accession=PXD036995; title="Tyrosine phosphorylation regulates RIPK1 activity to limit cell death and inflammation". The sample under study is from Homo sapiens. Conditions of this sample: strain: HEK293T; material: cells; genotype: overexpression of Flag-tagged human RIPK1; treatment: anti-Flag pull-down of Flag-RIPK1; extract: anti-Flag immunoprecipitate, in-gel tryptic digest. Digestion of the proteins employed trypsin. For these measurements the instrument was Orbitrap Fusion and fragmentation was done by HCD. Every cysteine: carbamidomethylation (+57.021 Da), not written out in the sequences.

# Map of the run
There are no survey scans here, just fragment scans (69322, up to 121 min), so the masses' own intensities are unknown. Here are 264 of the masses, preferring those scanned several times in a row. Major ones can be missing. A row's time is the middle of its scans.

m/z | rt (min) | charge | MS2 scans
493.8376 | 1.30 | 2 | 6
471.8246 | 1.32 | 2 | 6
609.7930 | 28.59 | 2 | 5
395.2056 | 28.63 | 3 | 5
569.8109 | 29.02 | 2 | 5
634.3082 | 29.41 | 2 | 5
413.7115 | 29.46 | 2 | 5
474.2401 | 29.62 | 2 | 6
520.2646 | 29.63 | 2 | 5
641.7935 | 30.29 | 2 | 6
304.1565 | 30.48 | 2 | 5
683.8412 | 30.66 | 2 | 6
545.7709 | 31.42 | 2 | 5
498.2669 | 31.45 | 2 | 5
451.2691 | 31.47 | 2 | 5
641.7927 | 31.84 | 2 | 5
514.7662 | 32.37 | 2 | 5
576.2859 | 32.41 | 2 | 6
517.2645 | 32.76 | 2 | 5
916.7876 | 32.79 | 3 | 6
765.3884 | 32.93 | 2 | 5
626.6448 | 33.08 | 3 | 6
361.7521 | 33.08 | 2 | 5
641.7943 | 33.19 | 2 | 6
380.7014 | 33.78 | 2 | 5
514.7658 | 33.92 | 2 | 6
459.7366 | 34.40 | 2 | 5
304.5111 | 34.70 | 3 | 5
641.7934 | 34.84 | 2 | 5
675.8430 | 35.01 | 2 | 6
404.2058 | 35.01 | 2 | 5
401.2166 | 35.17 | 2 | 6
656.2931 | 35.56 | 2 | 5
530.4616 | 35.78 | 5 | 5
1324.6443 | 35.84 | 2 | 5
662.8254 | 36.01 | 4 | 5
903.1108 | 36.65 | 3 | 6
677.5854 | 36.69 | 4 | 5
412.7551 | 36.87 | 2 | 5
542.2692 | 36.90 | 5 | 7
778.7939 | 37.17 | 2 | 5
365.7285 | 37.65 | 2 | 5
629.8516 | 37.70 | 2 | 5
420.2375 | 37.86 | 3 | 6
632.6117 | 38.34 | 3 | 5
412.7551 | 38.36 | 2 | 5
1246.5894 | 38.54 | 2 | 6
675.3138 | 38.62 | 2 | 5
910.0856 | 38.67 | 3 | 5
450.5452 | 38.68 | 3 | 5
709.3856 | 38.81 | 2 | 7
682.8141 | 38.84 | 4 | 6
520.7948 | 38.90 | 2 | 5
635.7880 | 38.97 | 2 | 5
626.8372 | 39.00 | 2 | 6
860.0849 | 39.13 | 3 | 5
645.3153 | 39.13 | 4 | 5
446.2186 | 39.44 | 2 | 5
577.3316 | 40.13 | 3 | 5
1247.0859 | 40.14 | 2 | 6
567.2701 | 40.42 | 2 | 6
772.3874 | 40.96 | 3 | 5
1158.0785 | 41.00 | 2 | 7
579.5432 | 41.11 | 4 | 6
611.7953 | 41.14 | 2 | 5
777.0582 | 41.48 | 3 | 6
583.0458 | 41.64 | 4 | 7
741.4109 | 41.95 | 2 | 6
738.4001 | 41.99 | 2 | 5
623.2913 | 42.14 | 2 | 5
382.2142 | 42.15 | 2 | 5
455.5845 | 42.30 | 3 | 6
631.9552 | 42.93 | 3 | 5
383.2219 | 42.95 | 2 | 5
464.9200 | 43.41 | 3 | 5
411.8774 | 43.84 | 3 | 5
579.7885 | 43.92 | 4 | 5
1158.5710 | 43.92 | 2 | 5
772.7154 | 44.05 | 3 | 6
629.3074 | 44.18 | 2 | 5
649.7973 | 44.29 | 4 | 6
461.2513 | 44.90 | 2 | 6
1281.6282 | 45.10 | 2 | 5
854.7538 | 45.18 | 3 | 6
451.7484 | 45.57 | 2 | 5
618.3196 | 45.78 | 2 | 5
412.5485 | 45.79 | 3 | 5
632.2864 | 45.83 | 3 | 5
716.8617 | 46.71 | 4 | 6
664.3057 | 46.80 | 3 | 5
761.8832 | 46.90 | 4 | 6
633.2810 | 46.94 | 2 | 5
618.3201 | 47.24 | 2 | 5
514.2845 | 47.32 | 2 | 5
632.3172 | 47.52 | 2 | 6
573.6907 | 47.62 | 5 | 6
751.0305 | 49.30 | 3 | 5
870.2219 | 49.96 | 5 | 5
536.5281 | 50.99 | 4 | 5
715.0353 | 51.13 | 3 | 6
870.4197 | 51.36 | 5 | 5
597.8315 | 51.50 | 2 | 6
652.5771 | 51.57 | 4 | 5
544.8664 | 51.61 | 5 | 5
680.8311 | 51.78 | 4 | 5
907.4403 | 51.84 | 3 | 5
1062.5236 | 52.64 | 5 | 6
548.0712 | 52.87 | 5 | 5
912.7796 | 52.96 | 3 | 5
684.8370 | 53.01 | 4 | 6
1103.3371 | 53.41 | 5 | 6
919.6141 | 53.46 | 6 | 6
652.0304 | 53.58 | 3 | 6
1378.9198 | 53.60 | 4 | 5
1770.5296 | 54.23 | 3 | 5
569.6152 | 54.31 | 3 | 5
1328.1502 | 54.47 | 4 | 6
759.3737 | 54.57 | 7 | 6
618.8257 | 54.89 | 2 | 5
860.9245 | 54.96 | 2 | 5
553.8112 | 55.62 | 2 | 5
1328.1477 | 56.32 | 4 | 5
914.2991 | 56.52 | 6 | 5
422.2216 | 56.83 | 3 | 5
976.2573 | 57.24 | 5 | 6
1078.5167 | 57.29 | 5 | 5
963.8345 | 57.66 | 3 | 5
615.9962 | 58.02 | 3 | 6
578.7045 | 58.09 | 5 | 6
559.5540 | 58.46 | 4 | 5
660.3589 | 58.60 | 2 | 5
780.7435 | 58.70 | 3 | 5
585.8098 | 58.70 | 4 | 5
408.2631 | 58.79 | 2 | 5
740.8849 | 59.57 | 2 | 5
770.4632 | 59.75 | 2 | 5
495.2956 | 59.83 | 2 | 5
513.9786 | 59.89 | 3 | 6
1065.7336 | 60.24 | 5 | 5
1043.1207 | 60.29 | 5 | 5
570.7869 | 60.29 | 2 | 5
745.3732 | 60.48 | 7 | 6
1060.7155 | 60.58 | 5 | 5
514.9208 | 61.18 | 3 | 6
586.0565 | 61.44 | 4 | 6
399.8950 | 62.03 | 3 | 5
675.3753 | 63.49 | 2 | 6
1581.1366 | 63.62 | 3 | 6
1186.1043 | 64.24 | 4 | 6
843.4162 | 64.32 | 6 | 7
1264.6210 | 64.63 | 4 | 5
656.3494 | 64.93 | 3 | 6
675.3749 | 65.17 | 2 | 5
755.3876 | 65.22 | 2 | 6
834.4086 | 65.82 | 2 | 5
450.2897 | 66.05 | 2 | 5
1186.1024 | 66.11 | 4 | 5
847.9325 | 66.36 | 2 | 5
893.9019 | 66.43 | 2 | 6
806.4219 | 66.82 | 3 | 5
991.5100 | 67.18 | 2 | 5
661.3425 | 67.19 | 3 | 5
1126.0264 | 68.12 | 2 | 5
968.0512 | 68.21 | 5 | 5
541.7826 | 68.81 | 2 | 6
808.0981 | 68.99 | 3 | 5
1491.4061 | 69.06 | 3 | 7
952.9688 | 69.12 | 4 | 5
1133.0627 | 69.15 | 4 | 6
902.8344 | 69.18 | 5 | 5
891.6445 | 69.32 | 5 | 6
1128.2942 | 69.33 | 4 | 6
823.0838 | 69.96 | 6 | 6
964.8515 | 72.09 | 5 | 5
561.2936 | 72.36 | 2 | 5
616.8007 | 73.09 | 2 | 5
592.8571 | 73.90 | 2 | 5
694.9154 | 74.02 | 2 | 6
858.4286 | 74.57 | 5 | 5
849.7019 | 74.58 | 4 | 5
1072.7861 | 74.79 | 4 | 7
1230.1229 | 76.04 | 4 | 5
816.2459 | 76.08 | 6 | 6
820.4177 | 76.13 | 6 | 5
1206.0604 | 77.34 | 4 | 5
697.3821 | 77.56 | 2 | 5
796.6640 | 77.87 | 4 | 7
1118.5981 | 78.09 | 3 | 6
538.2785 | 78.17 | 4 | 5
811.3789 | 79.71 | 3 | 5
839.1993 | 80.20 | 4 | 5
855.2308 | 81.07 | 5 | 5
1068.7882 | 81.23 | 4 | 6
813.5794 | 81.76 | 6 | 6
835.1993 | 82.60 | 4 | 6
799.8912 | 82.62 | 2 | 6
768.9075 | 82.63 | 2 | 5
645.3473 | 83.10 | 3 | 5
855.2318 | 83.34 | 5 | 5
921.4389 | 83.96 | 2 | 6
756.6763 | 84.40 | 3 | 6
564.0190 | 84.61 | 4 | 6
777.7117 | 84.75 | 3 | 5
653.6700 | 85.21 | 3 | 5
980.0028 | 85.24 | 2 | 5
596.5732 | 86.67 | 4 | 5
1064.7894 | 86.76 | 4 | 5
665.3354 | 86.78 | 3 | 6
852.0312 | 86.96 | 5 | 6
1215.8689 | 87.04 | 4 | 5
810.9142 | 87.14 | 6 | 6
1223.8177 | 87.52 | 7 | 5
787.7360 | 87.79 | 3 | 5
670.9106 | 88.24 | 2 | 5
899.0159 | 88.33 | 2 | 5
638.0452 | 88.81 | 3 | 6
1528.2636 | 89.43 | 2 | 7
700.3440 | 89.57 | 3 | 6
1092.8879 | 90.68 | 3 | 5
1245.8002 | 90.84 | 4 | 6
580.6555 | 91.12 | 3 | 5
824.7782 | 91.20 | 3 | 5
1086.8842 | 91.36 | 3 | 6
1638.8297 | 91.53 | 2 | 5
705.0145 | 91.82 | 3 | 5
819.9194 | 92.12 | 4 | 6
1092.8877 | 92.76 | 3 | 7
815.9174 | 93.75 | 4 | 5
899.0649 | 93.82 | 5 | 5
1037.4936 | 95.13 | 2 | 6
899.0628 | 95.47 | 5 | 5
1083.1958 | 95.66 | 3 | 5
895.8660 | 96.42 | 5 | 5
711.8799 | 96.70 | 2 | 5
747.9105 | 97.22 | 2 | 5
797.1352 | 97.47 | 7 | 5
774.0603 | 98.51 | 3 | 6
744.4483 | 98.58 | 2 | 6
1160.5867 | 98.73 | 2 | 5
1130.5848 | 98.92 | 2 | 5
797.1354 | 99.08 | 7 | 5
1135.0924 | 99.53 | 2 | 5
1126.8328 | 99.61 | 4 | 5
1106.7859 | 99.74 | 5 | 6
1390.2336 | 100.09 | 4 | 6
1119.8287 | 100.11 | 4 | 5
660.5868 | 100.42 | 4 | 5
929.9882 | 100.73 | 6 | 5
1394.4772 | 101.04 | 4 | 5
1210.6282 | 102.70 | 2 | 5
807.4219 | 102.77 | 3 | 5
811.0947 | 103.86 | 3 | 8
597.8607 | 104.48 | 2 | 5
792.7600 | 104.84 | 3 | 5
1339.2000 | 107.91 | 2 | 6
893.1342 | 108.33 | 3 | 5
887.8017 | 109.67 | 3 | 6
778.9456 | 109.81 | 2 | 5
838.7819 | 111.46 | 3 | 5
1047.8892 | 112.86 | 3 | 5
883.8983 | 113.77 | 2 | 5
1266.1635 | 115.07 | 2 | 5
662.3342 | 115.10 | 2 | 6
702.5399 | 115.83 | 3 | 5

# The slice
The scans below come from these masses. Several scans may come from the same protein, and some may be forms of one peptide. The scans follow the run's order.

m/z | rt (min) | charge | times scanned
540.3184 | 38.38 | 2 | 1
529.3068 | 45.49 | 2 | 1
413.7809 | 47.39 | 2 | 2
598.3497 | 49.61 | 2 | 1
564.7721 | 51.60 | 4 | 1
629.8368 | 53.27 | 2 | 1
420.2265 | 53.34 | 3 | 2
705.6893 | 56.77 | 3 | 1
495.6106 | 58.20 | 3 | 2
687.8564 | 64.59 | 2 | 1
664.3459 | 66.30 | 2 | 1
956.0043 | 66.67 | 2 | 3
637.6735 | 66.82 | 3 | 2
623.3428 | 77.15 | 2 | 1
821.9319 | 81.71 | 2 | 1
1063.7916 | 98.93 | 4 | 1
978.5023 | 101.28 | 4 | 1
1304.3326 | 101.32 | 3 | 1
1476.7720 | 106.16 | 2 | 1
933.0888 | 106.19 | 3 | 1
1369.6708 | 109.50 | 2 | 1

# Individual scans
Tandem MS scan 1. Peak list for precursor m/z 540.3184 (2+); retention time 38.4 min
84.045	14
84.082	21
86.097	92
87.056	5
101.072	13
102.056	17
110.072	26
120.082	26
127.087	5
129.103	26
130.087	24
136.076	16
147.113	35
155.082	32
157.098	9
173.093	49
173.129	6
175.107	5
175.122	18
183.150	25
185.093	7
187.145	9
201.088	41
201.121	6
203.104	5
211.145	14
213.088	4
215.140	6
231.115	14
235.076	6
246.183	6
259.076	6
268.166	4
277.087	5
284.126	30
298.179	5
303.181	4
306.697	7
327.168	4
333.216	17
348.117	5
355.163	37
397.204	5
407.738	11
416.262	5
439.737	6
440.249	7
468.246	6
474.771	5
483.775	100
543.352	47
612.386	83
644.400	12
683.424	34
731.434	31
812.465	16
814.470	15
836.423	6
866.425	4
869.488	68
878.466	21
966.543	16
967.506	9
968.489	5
Fragment matches:
* 84.045 = imm. E-H2O
* 86.097 = imm. L/I
* 101.072 = imm. Q
* 102.056 = imm. E
* 127.087 = PG-CO internal
* 155.082 = PG internal
* 175.122 = y1
* 183.150 = a2
* 211.145 = b2
* 268.166 = b3
* 284.126 = PGE internal
* 298.179 = y5-NH3(2+)
* 303.181 = y2
* 306.697 = y5(2+)
* 355.163 = PGEA internal
* 416.262 = y3
* 468.246 = b5
* 474.771 = y9-H2O(2+)
* 483.775 = y9(2+)
* 612.386 = y5
* 683.424 = y6
* 812.465 = y7
* 869.488 = y8
* 966.543 = y9
Leading candidate: LPGEAPVIQR (secure, 99%)
Looks chimeric with: AEM(+15.99)STPLSVK (2+), giving y1 147.113, b2 201.088, y2 246.183, y3 333.216, y5 543.352, y6 644.400, y7 731.434, y8 878.466

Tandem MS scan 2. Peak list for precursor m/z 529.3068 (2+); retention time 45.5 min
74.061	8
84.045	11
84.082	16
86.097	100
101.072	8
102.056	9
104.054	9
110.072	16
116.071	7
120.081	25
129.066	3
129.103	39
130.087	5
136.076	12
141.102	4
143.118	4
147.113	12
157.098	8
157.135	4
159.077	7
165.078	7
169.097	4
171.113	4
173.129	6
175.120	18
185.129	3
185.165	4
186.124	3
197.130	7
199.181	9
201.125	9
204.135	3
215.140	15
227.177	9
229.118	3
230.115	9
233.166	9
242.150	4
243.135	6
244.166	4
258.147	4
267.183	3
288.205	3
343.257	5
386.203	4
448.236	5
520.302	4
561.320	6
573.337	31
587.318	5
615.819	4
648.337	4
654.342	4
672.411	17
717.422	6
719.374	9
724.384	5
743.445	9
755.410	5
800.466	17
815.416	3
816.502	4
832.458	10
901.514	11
Fragment matches:
* 74.061 = imm. T
* 84.045 = imm. E-H2O
* 86.097 = imm. L/I
* 101.072 = GA-CO internal
* 102.056 = imm. E
* 129.066 = GA internal
* 129.103 = a2
* 143.118 = AV-CO internal
* 157.098 = b2
* 159.077 = TG internal
* 171.113 = AV internal
* 173.129 = VT-CO internal
* 175.120 = y1
* 201.125 = VT internal
* 229.118 = EV internal
* 230.115 = TGA internal
* 258.147 = b3
* 288.205 = y2
* 386.203 = b5
* 520.302 = p-H2O(2+)
* 573.337 = y5
* 672.411 = y6
* 743.445 = y7
* 800.466 = y8
* 901.514 = y9
Leading candidate: GVTGAVGEVLR (secure, 99%)

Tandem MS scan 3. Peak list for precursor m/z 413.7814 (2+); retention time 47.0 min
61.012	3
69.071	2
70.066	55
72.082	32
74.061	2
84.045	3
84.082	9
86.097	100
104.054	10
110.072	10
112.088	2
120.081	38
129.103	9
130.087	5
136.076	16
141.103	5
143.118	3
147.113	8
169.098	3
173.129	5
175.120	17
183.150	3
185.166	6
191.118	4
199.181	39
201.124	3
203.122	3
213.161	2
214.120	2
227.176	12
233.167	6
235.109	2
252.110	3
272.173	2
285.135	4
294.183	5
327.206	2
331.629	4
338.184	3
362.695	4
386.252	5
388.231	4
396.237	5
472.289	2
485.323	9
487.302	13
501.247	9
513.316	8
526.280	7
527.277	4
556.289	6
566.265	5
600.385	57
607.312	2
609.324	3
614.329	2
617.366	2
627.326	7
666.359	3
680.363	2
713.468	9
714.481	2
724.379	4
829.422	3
Fragment matches:
* 72.082 = imm. V
* 86.097 = imm. L/I
* 112.088 = imm. R-NH3
* 175.120 = y1
* 185.166 = LV-CO internal
* 199.181 = a2
* 213.161 = LV internal
* 214.120 = VN internal
* 227.176 = b2
* 327.206 = LVN internal
* 388.231 = y3
* 487.302 = y4
* 600.385 = y5
* 713.468 = y6
Leading candidate: IILVNVR (probable, 95%)

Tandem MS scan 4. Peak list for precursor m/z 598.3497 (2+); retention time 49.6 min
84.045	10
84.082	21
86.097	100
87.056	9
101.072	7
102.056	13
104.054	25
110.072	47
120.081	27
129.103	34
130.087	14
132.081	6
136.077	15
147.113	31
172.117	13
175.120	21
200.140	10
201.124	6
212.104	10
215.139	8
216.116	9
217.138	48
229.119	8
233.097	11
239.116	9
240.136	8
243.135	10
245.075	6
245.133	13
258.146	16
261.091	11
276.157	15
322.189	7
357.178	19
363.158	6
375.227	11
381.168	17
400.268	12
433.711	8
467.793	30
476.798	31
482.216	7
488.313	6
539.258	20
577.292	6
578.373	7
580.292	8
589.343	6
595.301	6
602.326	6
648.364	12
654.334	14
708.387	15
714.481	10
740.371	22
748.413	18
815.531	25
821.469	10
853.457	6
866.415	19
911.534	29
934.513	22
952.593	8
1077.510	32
Fragment matches:
* 84.045 = imm. E-H2O
* 84.082 = imm. K-NH3
* 86.097 = imm. L/I
* 102.056 = imm. E
* 110.072 = imm. H
* 129.103 = y1-H2O
* 130.087 = y1-NH3
* 147.113 = y1
* 201.124 = VE-CO internal
* 215.139 = TI internal
* 216.116 = a2
* 229.119 = VE internal
* 239.116 = HT internal
* 258.146 = y2-H2O
* 276.157 = y2
* 363.158 = b3-H2O
* 375.227 = y3
* 381.168 = b3
* 467.793 = y8-H2O(2+)
* 476.798 = y8(2+)
* 482.216 = b4
* 488.313 = y4
* 577.292 = b5-H2O
* 589.343 = p-H2O(2+)
* 595.301 = b5
* 708.387 = b6
* 714.481 = y6
* 815.531 = y7
* 821.469 = b7
* 952.593 = y8
Leading candidate: GWHTILIVEK (secure, 99%)

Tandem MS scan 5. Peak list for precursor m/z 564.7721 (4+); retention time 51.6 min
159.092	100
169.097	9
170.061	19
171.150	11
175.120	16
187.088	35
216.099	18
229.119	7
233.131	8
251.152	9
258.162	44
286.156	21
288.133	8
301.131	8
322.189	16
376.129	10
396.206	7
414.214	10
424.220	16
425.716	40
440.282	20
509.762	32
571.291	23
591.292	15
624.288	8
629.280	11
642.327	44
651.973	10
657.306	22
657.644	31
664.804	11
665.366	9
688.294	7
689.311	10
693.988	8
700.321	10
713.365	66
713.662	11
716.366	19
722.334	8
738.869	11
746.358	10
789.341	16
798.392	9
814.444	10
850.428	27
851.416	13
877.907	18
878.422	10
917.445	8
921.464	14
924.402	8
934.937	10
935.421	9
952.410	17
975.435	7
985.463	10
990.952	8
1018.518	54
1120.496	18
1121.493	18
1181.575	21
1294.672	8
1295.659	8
Fragment matches: none made
Leading candidate: not identified

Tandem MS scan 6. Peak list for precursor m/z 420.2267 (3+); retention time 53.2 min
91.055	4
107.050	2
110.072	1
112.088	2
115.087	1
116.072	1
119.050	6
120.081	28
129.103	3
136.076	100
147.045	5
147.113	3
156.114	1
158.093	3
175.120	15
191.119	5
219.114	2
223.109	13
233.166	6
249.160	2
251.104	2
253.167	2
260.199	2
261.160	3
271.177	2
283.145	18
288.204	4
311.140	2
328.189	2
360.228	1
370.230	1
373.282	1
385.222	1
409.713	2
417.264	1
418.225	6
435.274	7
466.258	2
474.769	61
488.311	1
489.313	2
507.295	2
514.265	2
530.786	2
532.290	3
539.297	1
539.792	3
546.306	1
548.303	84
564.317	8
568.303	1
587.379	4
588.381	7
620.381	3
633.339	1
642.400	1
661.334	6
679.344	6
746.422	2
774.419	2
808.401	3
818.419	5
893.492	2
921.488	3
Fragment matches:
* 112.088 = imm. R-NH3
* 120.081 = imm. F
* 136.076 = imm. Y
* 158.093 = y1-NH3
* 175.120 = y1
* 233.166 = FI-CO internal
* 261.160 = FI internal
* 271.177 = y2-NH3
* 283.145 = a2
* 288.204 = y2
* 311.140 = b2
* 385.222 = IRD internal
* 409.713 = y6-NH3(2+)
* 417.264 = y3-H2O
* 418.225 = y6(2+)
* 435.274 = y3
* 466.258 = y7-NH3(2+)
* 474.769 = y7(2+)
* 514.265 = IRDE internal
* 532.290 = FIRD internal
* 539.297 = y8-H2O(2+)
* 539.792 = y8-NH3(2+)
* 546.306 = y4-H2O
* 548.303 = y8(2+)
* 564.317 = y4
* 661.334 = y5-H2O
* 679.344 = y5
* 818.419 = y6-NH3
Leading candidate: YFIRDEFLR (secure, 99%)

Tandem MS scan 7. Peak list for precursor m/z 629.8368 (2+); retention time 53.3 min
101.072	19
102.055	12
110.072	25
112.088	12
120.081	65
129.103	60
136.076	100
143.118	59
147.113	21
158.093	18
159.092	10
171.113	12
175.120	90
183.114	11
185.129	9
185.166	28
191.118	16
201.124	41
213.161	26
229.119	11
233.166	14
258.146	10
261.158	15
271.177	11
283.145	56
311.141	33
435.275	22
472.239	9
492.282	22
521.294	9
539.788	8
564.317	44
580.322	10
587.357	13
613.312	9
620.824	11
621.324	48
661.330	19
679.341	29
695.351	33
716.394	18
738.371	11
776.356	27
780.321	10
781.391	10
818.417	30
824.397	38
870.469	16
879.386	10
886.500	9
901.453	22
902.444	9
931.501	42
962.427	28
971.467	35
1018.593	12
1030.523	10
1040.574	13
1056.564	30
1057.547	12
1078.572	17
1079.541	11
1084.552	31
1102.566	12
The same neutral mass as scan 6, at another charge and at about the same time. The peaks in common include scan 6's b2, y1, y3, y4 and y5.
Fragment matches:
* 102.055 = imm. E
* 112.088 = imm. R-NH3
* 120.081 = imm. F
* 136.076 = imm. Y
* 158.093 = y1-NH3
* 175.120 = y1
* 271.177 = y2-NH3
* 283.145 = a2
* 311.141 = b2
* 435.275 = y3
* 539.788 = y8-NH3(2+)
* 564.317 = y4
* 580.322 = b4
* 620.824 = p-H2O(2+)
* 621.324 = p-NH3(2+)
* 661.330 = y5-H2O
* 679.341 = y5
* 695.351 = b5
* 818.417 = y6-NH3
* 824.397 = b6
* 931.501 = y7-NH3
* 971.467 = b7
* 1078.572 = y8-NH3
* 1084.552 = b8
Leading candidate: YFIRDEFLR (secure, 99%)

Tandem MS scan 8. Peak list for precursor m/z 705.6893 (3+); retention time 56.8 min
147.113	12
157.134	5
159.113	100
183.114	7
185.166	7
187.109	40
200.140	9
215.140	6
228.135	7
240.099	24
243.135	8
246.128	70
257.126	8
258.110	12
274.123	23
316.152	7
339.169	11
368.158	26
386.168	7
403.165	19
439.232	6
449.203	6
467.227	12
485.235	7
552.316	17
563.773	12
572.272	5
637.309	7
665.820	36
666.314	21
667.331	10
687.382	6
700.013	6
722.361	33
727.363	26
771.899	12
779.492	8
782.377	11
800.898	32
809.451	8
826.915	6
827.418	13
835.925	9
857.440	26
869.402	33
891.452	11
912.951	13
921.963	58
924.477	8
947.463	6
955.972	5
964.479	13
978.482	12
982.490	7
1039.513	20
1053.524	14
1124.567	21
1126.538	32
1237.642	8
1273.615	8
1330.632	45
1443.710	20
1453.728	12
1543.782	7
Fragment matches:
* 147.113 = y1
* 159.113 = a2
* 187.109 = b2
* 200.140 = QV-CO internal
* 228.135 = QV internal
* 240.099 = EQ-H2O internal
* 257.126 = QQ internal
* 258.110 = EQ internal
* 316.152 = b3
* 368.158 = EQQ-H2O internal
* 386.168 = EQQ internal
* 485.235 = VEQQ internal
* 552.316 = y4
* 563.773 = y10(2+)
* 572.272 = b5
* 637.309 = y11(2+)
* 665.820 = y12(2+)
* 722.361 = y13(2+)
* 771.899 = y14(2+)
* 782.377 = y6
* 826.915 = y15-H2O(2+)
* 827.418 = y15-NH3(2+)
* 835.925 = y15(2+)
* 869.402 = y7
* 891.452 = y16-NH3(2+)
* 955.972 = y17-NH3(2+)
* 964.479 = y17(2+)
* 982.490 = y8
* 1039.513 = y9
* 1126.538 = y10
* 1273.615 = y11
* 1330.632 = y12
* 1443.710 = y13
Leading candidate: SVEQQVIGFSGLSDDKNYK with an M+1 precursor (probable, 90%)
Looks chimeric with: CLELFSELAEDKENYKK (3+), giving b2 274.123, b3 403.165, y6 809.451, y7 924.477, y8 1053.524, y9 1124.567, y10 1237.642, y12 1453.728

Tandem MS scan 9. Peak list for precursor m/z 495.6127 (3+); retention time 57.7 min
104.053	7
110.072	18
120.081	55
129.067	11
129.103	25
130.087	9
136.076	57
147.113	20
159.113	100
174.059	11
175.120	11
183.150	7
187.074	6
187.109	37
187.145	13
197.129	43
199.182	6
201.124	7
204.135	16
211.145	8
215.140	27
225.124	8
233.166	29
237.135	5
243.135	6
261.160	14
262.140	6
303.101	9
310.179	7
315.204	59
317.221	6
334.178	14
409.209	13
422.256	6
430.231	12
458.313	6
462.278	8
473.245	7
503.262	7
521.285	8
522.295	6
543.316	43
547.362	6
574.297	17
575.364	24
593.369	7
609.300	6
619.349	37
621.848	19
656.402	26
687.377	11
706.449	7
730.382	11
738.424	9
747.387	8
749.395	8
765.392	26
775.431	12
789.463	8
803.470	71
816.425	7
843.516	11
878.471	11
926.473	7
Fragment matches:
* 110.072 = imm. H
* 129.103 = y1-H2O
* 130.087 = y1-NH3
* 136.076 = imm. Y
* 147.113 = y1
* 159.113 = y3(2+)
* 187.109 = y2-NH3
* 204.135 = y2
* 215.140 = a2
* 225.124 = b2-H2O
* 243.135 = b2
* 317.221 = y3
* 422.256 = y7(2+)
* 593.369 = y5
* 621.848 = y11(2+)
* 706.449 = y6
* 843.516 = y7
Leading candidate: EIGENVHIYLIGK (probable, 95%)

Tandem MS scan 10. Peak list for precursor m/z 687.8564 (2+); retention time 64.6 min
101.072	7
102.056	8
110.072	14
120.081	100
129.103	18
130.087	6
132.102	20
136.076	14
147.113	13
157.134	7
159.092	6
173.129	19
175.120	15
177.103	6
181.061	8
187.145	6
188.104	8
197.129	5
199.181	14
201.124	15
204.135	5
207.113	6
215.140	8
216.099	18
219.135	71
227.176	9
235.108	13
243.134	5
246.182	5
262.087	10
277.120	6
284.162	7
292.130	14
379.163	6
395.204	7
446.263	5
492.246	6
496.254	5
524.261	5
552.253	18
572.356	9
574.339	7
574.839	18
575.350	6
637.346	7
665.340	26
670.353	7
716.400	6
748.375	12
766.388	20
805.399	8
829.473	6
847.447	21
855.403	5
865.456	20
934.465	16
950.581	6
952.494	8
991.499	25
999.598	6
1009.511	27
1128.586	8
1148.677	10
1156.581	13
Fragment matches:
* 101.072 = imm. Q
* 110.072 = imm. H
* 120.081 = imm. F
* 132.102 = y1
* 187.145 = LT-CO internal
* 188.104 = a2
* 197.129 = LT-H2O internal
* 201.124 = y2-H2O
* 207.113 = FS-CO internal
* 215.140 = LT internal
* 216.099 = b2
* 219.135 = y2
* 235.108 = FS internal
* 292.130 = SGF internal
* 379.163 = SGFS internal
* 492.246 = y5-H2O
* 496.254 = b10-H2O(2+)
* 524.261 = a5
* 552.253 = b5
* 637.346 = a6
* 665.340 = b6
* 748.375 = b7-H2O
* 766.388 = b7
* 847.447 = b8-H2O
* 865.456 = b8
* 952.494 = b9
* 991.499 = b10-H2O
* 1009.511 = b10
* 1128.586 = a11
* 1156.581 = b11
Leading candidate: NTAQHLTVSGFSL (secure, 99%)

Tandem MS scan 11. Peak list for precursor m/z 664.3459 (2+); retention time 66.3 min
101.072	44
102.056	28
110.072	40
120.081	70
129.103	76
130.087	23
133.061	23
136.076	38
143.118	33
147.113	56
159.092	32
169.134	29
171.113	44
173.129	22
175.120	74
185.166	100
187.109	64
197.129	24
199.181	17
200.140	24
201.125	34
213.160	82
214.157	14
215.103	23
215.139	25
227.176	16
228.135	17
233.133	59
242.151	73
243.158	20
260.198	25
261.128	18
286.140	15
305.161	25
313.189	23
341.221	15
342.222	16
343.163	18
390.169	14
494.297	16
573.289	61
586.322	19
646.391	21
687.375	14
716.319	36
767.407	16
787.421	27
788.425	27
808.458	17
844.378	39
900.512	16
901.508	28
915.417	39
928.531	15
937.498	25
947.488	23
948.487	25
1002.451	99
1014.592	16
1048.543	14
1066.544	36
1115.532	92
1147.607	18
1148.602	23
Fragment matches:
* 101.072 = imm. Q
* 120.081 = imm. F
* 175.120 = y1
* 185.166 = a2
* 213.160 = b2
* 305.161 = y2-NH3
* 716.319 = y5
* 844.378 = y6
* 915.417 = y7
* 1002.451 = y8
* 1115.532 = y9
Leading candidate: LVLSAQSCFFR (secure, 99%)

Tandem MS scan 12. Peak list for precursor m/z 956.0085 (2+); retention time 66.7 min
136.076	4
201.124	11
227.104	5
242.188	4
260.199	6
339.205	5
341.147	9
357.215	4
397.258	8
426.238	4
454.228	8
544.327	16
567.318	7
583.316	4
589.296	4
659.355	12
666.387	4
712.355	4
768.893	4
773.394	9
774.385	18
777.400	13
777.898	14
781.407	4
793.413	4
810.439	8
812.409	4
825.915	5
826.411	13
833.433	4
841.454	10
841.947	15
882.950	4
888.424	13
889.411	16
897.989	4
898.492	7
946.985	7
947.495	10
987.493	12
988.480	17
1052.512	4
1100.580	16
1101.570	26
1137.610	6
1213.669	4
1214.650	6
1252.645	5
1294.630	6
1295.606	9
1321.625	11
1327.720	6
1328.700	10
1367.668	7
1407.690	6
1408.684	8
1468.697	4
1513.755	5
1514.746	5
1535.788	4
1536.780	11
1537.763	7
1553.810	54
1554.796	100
Fragment matches:
* 201.124 = a2
* 242.188 = y2-H2O
* 260.199 = y2
* 339.205 = b3-H2O
* 341.147 = PEN internal
* 357.215 = b3
* 397.258 = y3
* 544.327 = y4
* 567.318 = PENIL internal
* 583.316 = b5
* 659.355 = y5
* 666.387 = PENILV internal
* 768.893 = y13-NH3(2+)
* 773.394 = y6
* 777.400 = y13(2+)
* 777.898 = y13(2+) 13C
* 793.413 = b7-NH3
* 810.439 = b7
* 825.915 = b14(2+)
* 826.411 = b14(2+) 13C
* 841.454 = y14(2+)
* 888.424 = y7
* 897.989 = y15(2+)
* 898.492 = y15(2+) 13C
* 946.985 = p-NH3(2+)
* 947.495 = p-NH3(2+) 13C
* 987.493 = y8
* 1100.580 = y9
* 1137.610 = b10
* 1213.669 = y10
* 1327.720 = y11
* 1513.755 = b13
* 1514.746 = b13 13C
* 1535.788 = y13-H2O
* 1536.780 = y13-NH3
* 1553.810 = y13
Leading candidate: DLKPENILVDNDFHIK with an M+1 precursor (probable, 90%)

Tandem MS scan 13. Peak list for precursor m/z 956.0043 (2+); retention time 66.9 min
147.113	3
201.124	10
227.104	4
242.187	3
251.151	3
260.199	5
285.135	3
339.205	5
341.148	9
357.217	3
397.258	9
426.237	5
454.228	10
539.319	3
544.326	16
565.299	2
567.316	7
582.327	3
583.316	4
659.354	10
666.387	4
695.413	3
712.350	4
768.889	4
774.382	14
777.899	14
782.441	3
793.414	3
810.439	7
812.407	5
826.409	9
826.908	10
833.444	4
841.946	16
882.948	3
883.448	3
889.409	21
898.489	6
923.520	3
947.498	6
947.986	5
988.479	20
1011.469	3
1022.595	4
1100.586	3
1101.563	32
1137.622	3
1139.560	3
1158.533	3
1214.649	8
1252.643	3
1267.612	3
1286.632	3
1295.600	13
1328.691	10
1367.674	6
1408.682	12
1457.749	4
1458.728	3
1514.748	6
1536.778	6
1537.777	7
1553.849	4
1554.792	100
Fragment matches:
* 201.124 = a2
* 227.104 = PE internal
* 242.187 = LK internal
* 251.151 = HI internal
* 339.205 = b3-H2O
* 341.148 = PEN internal
* 357.217 = b3
* 454.228 = PENI internal
* 565.299 = b5-H2O
* 567.316 = b10-H2O(2+)
* 583.316 = b5
* 768.889 = y13-H2O(2+)
* 777.899 = y13(2+)
* 782.441 = a7
* 793.414 = b7-NH3
* 810.439 = b7
* 812.407 = b14(2+)
* 833.444 = y14-NH3(2+)
* 841.946 = y14(2+)
* 898.489 = y15(2+)
* 923.520 = b8
* 947.498 = p-NH3(2+)
* 988.479 = y8
* 1101.563 = y9
* 1214.649 = y10
* 1328.691 = y11
* 1457.749 = y12
* 1536.778 = y13-H2O
* 1537.777 = y13-NH3
* 1554.792 = y13
Leading candidate: DLKPENILLDDYGHIR (secure, 99%)

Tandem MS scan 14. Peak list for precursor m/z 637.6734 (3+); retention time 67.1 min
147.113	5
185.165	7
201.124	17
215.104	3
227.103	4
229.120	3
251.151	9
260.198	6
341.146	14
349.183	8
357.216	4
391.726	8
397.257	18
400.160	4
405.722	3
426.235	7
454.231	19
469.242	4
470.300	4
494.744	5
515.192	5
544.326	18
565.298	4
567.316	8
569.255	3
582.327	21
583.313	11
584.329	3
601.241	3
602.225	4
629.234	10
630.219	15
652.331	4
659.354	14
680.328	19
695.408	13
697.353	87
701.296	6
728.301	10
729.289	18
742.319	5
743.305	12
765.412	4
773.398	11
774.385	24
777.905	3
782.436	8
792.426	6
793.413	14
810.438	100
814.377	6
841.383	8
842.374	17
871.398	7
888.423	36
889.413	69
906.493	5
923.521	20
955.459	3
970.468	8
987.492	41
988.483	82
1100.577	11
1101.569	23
Fragment matches:
* 147.113 = y1
* 201.124 = a2
* 215.104 = VD internal
* 227.103 = PE internal
* 229.120 = b2
* 251.151 = HI internal
* 260.198 = y2
* 341.146 = PEN internal
* 349.183 = b6(2+)
* 357.216 = b3
* 397.257 = y3
* 400.160 = DFH internal
* 405.722 = b7(2+)
* 454.231 = PENI internal
* 469.242 = KPEN internal
* 544.326 = y4
* 565.298 = b5-H2O
* 567.316 = PENIL internal
* 583.313 = b5
* 659.354 = y5
* 680.328 = b6-NH3
* 697.353 = b6
* 773.398 = y6
* 792.426 = b7-H2O
* 793.413 = b7-NH3
* 810.438 = b7
* 871.398 = y7-NH3
* 888.423 = y7
* 906.493 = b8-NH3
* 923.521 = b8
* 970.468 = y8-NH3
* 987.492 = y8
* 1100.577 = y9
Leading candidate: DLKPENILVDNDFHIK with an M+1 precursor (probable, 90%)

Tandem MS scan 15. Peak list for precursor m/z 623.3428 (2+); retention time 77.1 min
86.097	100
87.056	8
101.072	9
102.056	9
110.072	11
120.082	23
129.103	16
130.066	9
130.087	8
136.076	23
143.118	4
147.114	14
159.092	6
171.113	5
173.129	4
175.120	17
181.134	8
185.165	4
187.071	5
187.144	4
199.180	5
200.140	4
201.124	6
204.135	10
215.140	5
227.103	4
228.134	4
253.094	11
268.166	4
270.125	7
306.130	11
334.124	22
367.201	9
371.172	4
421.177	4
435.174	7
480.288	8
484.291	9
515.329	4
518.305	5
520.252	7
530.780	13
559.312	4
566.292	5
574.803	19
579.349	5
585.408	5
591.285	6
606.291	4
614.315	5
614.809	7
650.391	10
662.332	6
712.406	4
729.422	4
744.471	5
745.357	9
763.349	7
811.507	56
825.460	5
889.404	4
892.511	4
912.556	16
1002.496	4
Fragment matches:
* 86.097 = imm. L/I
* 102.056 = imm. E
* 159.092 = imm. W
* 175.120 = y1
* 270.125 = b2-CH4SO
* 306.130 = a2
* 334.124 = b2
* 371.172 = b3-CH4SO
* 435.174 = b3
* 585.408 = y5
* 811.507 = y7
* 912.556 = y8
Leading candidate: M(+15.99)WTPELAILR (probable, 90%)

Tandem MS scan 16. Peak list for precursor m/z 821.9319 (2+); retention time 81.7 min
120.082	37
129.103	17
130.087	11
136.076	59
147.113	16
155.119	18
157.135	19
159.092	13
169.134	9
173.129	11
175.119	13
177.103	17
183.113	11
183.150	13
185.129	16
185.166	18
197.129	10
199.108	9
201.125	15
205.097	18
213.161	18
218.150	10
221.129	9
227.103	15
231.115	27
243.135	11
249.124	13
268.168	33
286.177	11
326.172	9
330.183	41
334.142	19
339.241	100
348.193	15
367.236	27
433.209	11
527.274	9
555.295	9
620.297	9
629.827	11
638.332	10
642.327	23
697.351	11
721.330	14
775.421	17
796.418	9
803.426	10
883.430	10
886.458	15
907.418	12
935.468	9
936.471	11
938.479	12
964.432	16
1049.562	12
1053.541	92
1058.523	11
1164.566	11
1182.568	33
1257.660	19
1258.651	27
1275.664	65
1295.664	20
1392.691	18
Fragment matches:
* 120.082 = imm. F
* 129.103 = y1-H2O
* 130.087 = y1-NH3
* 147.113 = y1
* 221.129 = a2
* 231.115 = b2-H2O
* 249.124 = b2
* 330.183 = b3-H2O
* 348.193 = b3
* 527.274 = y9(2+)
* 555.295 = y4
* 642.327 = y5
* 938.479 = y8-H2O
* 1053.541 = y9
* 1164.566 = y10-H2O
* 1295.664 = y11
Leading candidate: FTVLEPNTVSFNFK (secure, 99%)

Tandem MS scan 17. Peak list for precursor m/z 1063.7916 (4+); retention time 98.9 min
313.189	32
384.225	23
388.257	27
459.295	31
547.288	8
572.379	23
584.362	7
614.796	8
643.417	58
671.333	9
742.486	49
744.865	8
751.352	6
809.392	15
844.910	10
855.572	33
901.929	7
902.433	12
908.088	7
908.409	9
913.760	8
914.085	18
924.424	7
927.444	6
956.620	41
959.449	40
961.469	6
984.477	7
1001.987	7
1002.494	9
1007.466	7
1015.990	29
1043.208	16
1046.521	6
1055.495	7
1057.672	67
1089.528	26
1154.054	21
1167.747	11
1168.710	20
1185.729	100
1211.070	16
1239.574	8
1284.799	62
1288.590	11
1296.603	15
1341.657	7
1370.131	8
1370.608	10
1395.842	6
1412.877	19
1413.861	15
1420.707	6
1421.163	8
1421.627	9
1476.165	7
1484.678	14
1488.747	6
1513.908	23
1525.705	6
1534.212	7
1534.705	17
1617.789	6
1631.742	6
Fragment matches:
* 313.189 = b3
* 384.225 = b4
* 388.257 = y4
* 459.295 = y5
* 547.288 = b5
* 572.379 = y6
* 584.362 = y12-H2O(2+)
* 614.796 = b11(2+)
* 643.417 = y7
* 671.333 = b12(2+)
* 742.486 = y8
* 744.865 = b13(2+)
* 751.352 = b7
* 809.392 = b14(2+)
* 844.910 = b15(2+)
* 855.572 = y9
* 901.929 = b16(2+)
* 902.433 = b16(2+) 13C
* 913.760 = b24(3+)
* 956.620 = y10
* 959.449 = b17(2+)
* 1007.466 = b18-NH3(2+)
* 1015.990 = b18(2+)
* 1057.672 = y11
* 1089.528 = b19(2+)
* 1154.054 = b20(2+)
* 1168.710 = y12-NH3
* 1185.729 = y12
* 1211.070 = b21(2+)
* 1239.574 = b22(2+)
* 1284.799 = y13
* 1296.603 = b23(2+)
* 1341.657 = b12
* 1370.131 = b24(2+)
* 1395.842 = y14-NH3
* 1476.165 = b26-NH3(2+)
* 1484.678 = b26(2+)
* 1488.747 = b13
* 1513.908 = y15
* 1525.705 = b27-NH3(2+)
* 1534.212 = b27(2+)
* 1534.705 = b27(2+) 13C
* 1617.789 = b14
Leading candidate: AIQAYGM(+15.99)KPHDIFEANDLFENGNM(+15.99)TQVQTTLVALAGLAK (secure, 99%)

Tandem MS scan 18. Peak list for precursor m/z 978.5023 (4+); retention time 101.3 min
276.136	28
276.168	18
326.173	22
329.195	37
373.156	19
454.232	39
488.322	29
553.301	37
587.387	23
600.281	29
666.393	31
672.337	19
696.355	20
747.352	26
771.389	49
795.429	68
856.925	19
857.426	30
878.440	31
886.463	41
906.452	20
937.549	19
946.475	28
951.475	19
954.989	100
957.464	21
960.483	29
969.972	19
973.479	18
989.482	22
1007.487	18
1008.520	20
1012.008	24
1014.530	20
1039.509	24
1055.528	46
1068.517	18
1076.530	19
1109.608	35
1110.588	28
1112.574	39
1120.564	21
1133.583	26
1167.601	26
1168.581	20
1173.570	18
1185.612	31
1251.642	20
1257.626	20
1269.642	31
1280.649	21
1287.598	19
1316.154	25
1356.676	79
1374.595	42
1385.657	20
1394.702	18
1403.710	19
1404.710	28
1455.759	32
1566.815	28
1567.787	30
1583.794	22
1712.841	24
Fragment matches:
* 276.168 = y2
* 326.173 = PEV internal
* 373.156 = PM(+15.99)Q internal
* 454.232 = b5
* 488.322 = y4
* 553.301 = b6
* 587.387 = y5
* 600.281 = PM(+15.99)QLN internal
* 666.393 = b7
* 747.352 = PM(+15.99)QLNF internal
* 795.429 = b8
* 856.925 = y15(2+)
* 857.426 = y15(2+) 13C
* 906.452 = y16(2+)
* 937.549 = y8
* 946.475 = y17-NH3(2+)
* 954.989 = y17(2+)
* 1012.008 = y18(2+)
* 1039.509 = b10
* 1055.528 = y19(2+)
* 1109.608 = y10
* 1185.612 = y21(2+)
* 1251.642 = y11-H2O
* 1269.642 = y11
* 1280.649 = b12
* 1316.154 = y23(2+)
* 1356.676 = y12
* 1394.702 = b13
* 1455.759 = y13
* 1583.794 = y14
* 1712.841 = y15
Leading candidate: VAGPEVLEPM(+15.99)QLNFFLSNPVEQVSCGDNHVVVLTR (secure, 99%)

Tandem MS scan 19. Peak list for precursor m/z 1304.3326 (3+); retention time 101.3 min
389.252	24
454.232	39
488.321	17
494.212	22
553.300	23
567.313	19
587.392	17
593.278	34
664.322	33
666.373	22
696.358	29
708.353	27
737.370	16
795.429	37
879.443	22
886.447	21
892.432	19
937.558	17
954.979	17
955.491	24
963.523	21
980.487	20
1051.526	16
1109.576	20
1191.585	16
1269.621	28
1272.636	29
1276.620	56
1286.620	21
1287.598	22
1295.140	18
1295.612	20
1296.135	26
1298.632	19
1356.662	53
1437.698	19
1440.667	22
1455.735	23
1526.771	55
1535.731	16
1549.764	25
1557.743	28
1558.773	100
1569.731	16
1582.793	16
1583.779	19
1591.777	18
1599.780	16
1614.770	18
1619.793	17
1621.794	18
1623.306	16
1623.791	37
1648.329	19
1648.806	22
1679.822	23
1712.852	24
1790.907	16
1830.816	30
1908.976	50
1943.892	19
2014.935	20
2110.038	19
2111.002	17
Same neutral mass as scan 18, at another charge and at about the same time. Recurring here: scan 18's y5, y8, y11, y12, y13, y14, y15 and y17(2+).
Fragment matches:
* 389.252 = y3
* 454.232 = b5
* 488.321 = y4
* 553.300 = b6
* 587.392 = y5
* 666.373 = b7
* 795.429 = b8
* 937.558 = y8
* 954.979 = y17(2+)
* 1269.621 = y11
* 1298.632 = p-NH3(3+)
* 1356.662 = y12
* 1455.735 = y13
* 1526.771 = y27-CH4SO(2+)
* 1549.764 = y27-H2O(2+)
* 1558.773 = y27(2+)
* 1583.779 = y14
* 1614.770 = y28-NH3(2+)
* 1623.306 = y28(2+)
* 1679.822 = y29(2+)
* 1712.852 = y15
* 1908.976 = y17
* 2110.038 = y19
Leading candidate: VAGPEVLEPM(+15.99)QLNFFLSNPVEQVSCGDNHVVVLTR (probable, 90%)

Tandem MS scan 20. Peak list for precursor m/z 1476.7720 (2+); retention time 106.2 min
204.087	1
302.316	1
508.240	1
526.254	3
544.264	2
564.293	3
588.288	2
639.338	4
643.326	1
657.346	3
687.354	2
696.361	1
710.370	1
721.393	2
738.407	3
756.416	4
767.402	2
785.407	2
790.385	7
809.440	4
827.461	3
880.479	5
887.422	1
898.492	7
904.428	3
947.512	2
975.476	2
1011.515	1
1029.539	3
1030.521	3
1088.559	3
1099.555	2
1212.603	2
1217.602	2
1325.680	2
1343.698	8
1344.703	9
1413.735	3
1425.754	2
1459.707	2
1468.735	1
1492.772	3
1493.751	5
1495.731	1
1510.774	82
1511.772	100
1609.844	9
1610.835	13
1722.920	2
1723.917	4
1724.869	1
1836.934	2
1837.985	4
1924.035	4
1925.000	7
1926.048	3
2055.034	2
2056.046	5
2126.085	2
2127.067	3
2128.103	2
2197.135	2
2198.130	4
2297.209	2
Fragment matches:
* 526.254 = b5-H2O
* 544.264 = b5
* 564.293 = y4
* 639.338 = b6-H2O
* 657.346 = b6
* 738.407 = b7-H2O
* 756.416 = b7
* 790.385 = y6
* 809.440 = b8-H2O
* 827.461 = b8
* 880.479 = b9-H2O
* 887.422 = y7-NH3
* 898.492 = b9
* 904.428 = y7
* 975.476 = y8
* 1011.515 = b10-H2O
* 1029.539 = b10
* 1088.559 = y9
* 1212.603 = b12-H2O
* 1217.602 = y10
* 1325.680 = b13-H2O
* 1343.698 = b13
* 1344.703 = b13 13C
* 1413.735 = y12
* 1425.754 = b14-NH3
* 1492.772 = y13-H2O
* 1493.751 = y13-NH3
* 1510.774 = y13
* 1511.772 = y13 13C
* 1609.844 = y14
* 1610.835 = y14 13C
* 1722.920 = y15
* 1723.917 = y15 13C
* 1836.934 = y16
* 1924.035 = y17
* 2055.034 = y18
* 2056.046 = y18 13C
* 2126.085 = y19
* 2197.135 = y20
* 2198.130 = y20 13C
Leading candidate: EAIETIVAAMSNLVPPVELANPENQFR (secure, 99%)

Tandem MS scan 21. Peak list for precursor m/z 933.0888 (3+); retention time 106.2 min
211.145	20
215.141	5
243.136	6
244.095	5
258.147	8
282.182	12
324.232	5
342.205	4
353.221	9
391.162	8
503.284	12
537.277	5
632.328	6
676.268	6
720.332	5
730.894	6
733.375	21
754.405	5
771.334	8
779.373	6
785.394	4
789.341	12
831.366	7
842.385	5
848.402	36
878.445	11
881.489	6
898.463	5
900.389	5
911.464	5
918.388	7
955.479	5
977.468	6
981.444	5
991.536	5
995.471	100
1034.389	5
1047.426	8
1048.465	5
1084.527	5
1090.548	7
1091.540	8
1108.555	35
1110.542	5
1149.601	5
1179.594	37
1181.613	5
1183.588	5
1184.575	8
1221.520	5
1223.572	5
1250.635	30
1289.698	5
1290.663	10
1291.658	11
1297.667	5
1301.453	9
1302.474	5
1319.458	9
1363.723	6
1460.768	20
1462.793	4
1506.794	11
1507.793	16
Fragment matches:
* 211.145 = PI internal
* 215.141 = TL internal
* 243.136 = LE internal
* 244.095 = b3-H3PO4
* 258.147 = y2-H2O
* 282.182 = PIA internal
* 353.221 = PIAA internal
* 391.162 = b4-H3PO4
* 503.284 = y4
* 632.328 = y5
* 730.894 = y13(2+)
* 733.375 = y6
* 848.402 = y7
* 977.468 = y8-H2O
* 995.471 = y8
* 1090.548 = y9-H2O
* 1108.555 = y9
* 1179.594 = y10
* 1250.635 = y11
* 1363.723 = y12
* 1460.768 = y13
Leading candidate: SS(+79.97)SFSDTLEESSPIAAIFDTENLEK (outside chance, 20%); SSS(+79.97)FSDTLEESSPIAAIFDTENLEK (outside chance, 20%); SSSFSDTLEESS(+79.97)PIAAIFDTENLEK (outside chance, 20%); SSSFS(+79.97)DTLEESSPIAAIFDTENLEK (outside chance, 15%); something unlisted (outside chance, 25%)
Positional isomers that this scan does not fully resolve.

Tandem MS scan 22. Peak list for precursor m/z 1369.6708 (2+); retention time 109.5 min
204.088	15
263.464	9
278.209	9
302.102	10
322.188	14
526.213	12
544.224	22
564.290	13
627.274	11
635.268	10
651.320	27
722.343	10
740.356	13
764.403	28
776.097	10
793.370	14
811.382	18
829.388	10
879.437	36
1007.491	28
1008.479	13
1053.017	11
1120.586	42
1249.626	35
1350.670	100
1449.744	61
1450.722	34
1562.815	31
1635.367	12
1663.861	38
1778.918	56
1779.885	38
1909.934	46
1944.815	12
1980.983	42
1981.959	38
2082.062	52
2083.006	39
Fragment matches:
* 302.102 = ADD internal
* 322.188 = y2
* 526.213 = b5-H2O
* 544.224 = b5
* 564.290 = y4
* 651.320 = y5
* 740.356 = b7-H2O
* 764.403 = y6
* 811.382 = b8-H2O
* 829.388 = b8
* 879.437 = y7
* 1007.491 = y8
* 1120.586 = y9
* 1249.626 = y10
* 1350.670 = y11
* 1449.744 = y12
* 1562.815 = y13
* 1663.861 = y14
* 1778.918 = y15
* 1909.934 = y16
* 1980.983 = y17
Leading candidate: ELADDITAMDTLVTELQDLSNQFR (secure, 99%)

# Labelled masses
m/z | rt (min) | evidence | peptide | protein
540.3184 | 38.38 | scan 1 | LPGEAPVIQR | GBF1
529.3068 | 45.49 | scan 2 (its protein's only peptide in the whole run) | GVTGAVGEVLR | ATG2B (rests on one peptide)
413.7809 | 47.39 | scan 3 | IILVNVR | TTC27
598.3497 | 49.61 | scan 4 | GWHTILIVEK | NEK9
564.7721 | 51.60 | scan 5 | unassigned | -
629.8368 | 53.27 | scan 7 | YFIRDEFLR | GNAS
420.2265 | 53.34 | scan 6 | YFIRDEFLR | GNAS
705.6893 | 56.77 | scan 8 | SVEQQVIGFSGLSDDKNYK with an M+1 precursor | BAG5
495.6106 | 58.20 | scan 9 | EIGENVHIYLIGK | KBTBD4
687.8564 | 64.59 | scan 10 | NTAQHLTVSGFSL | MASTL
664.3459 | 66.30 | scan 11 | LVLSAQSCFFR | KBTBD4
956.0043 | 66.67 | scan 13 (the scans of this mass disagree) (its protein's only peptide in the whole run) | DLKPENILLDDYGHIR | GRK5 (rests on one peptide)
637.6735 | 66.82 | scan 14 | DLKPENILVDNDFHIK with an M+1 precursor | RIPK1
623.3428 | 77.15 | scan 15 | M(+15.99)WTPELAILR | TTC27
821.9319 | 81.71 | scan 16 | FTVLEPNTVSFNFK | MTMR6
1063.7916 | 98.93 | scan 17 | AIQAYGM(+15.99)KPHDIFEANDLFENGNM(+15.99)TQVQTTLVALAGLAK | CNN3
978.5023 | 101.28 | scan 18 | VAGPEVLEPM(+15.99)QLNFFLSNPVEQVSCGDNHVVVLTR | NEK9
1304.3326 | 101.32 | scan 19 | VAGPEVLEPM(+15.99)QLNFFLSNPVEQVSCGDNHVVVLTR | NEK9
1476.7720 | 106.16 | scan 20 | EAIETIVAAMSNLVPPVELANPENQFR | GNAS
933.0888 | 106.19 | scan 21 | SS(+79.97)SFSDTLEESSPIAAIFDTENLEK (only a guess) | DSP, if the peptide is right
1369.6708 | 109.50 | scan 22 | ELADDITAMDTLVTELQDLSNQFR | TTC27

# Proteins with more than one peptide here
- Scans 3, 15 and 22: 3 peptides of Tetratricopeptide repeat protein 27 (TTC27, Q6P3X3). These scans cover residues 1-10, 166-172 and 817-840 of its 843 residues.
- Scans 4, 18 and 19: 2 peptides of Serine/threonine-protein kinase Nek9 (NEK9, Q8TD19). These scans cover residues 463-497 and 717-726 of its 979 residues.
- Scans 6, 7 and 20: 2 peptides of Guanine nucleotide-binding protein G(s) subunit alpha isoforms short (GNAS, P63092). These scans cover residues 101-127 and 339-347 of its 394 residues.
- Scans 9 and 11: 2 peptides of Kelch repeat and BTB domain-containing protein 4 (KBTBD4, Q9NVX7). These scans cover residues 77-87 and 249-261 of its 534 residues.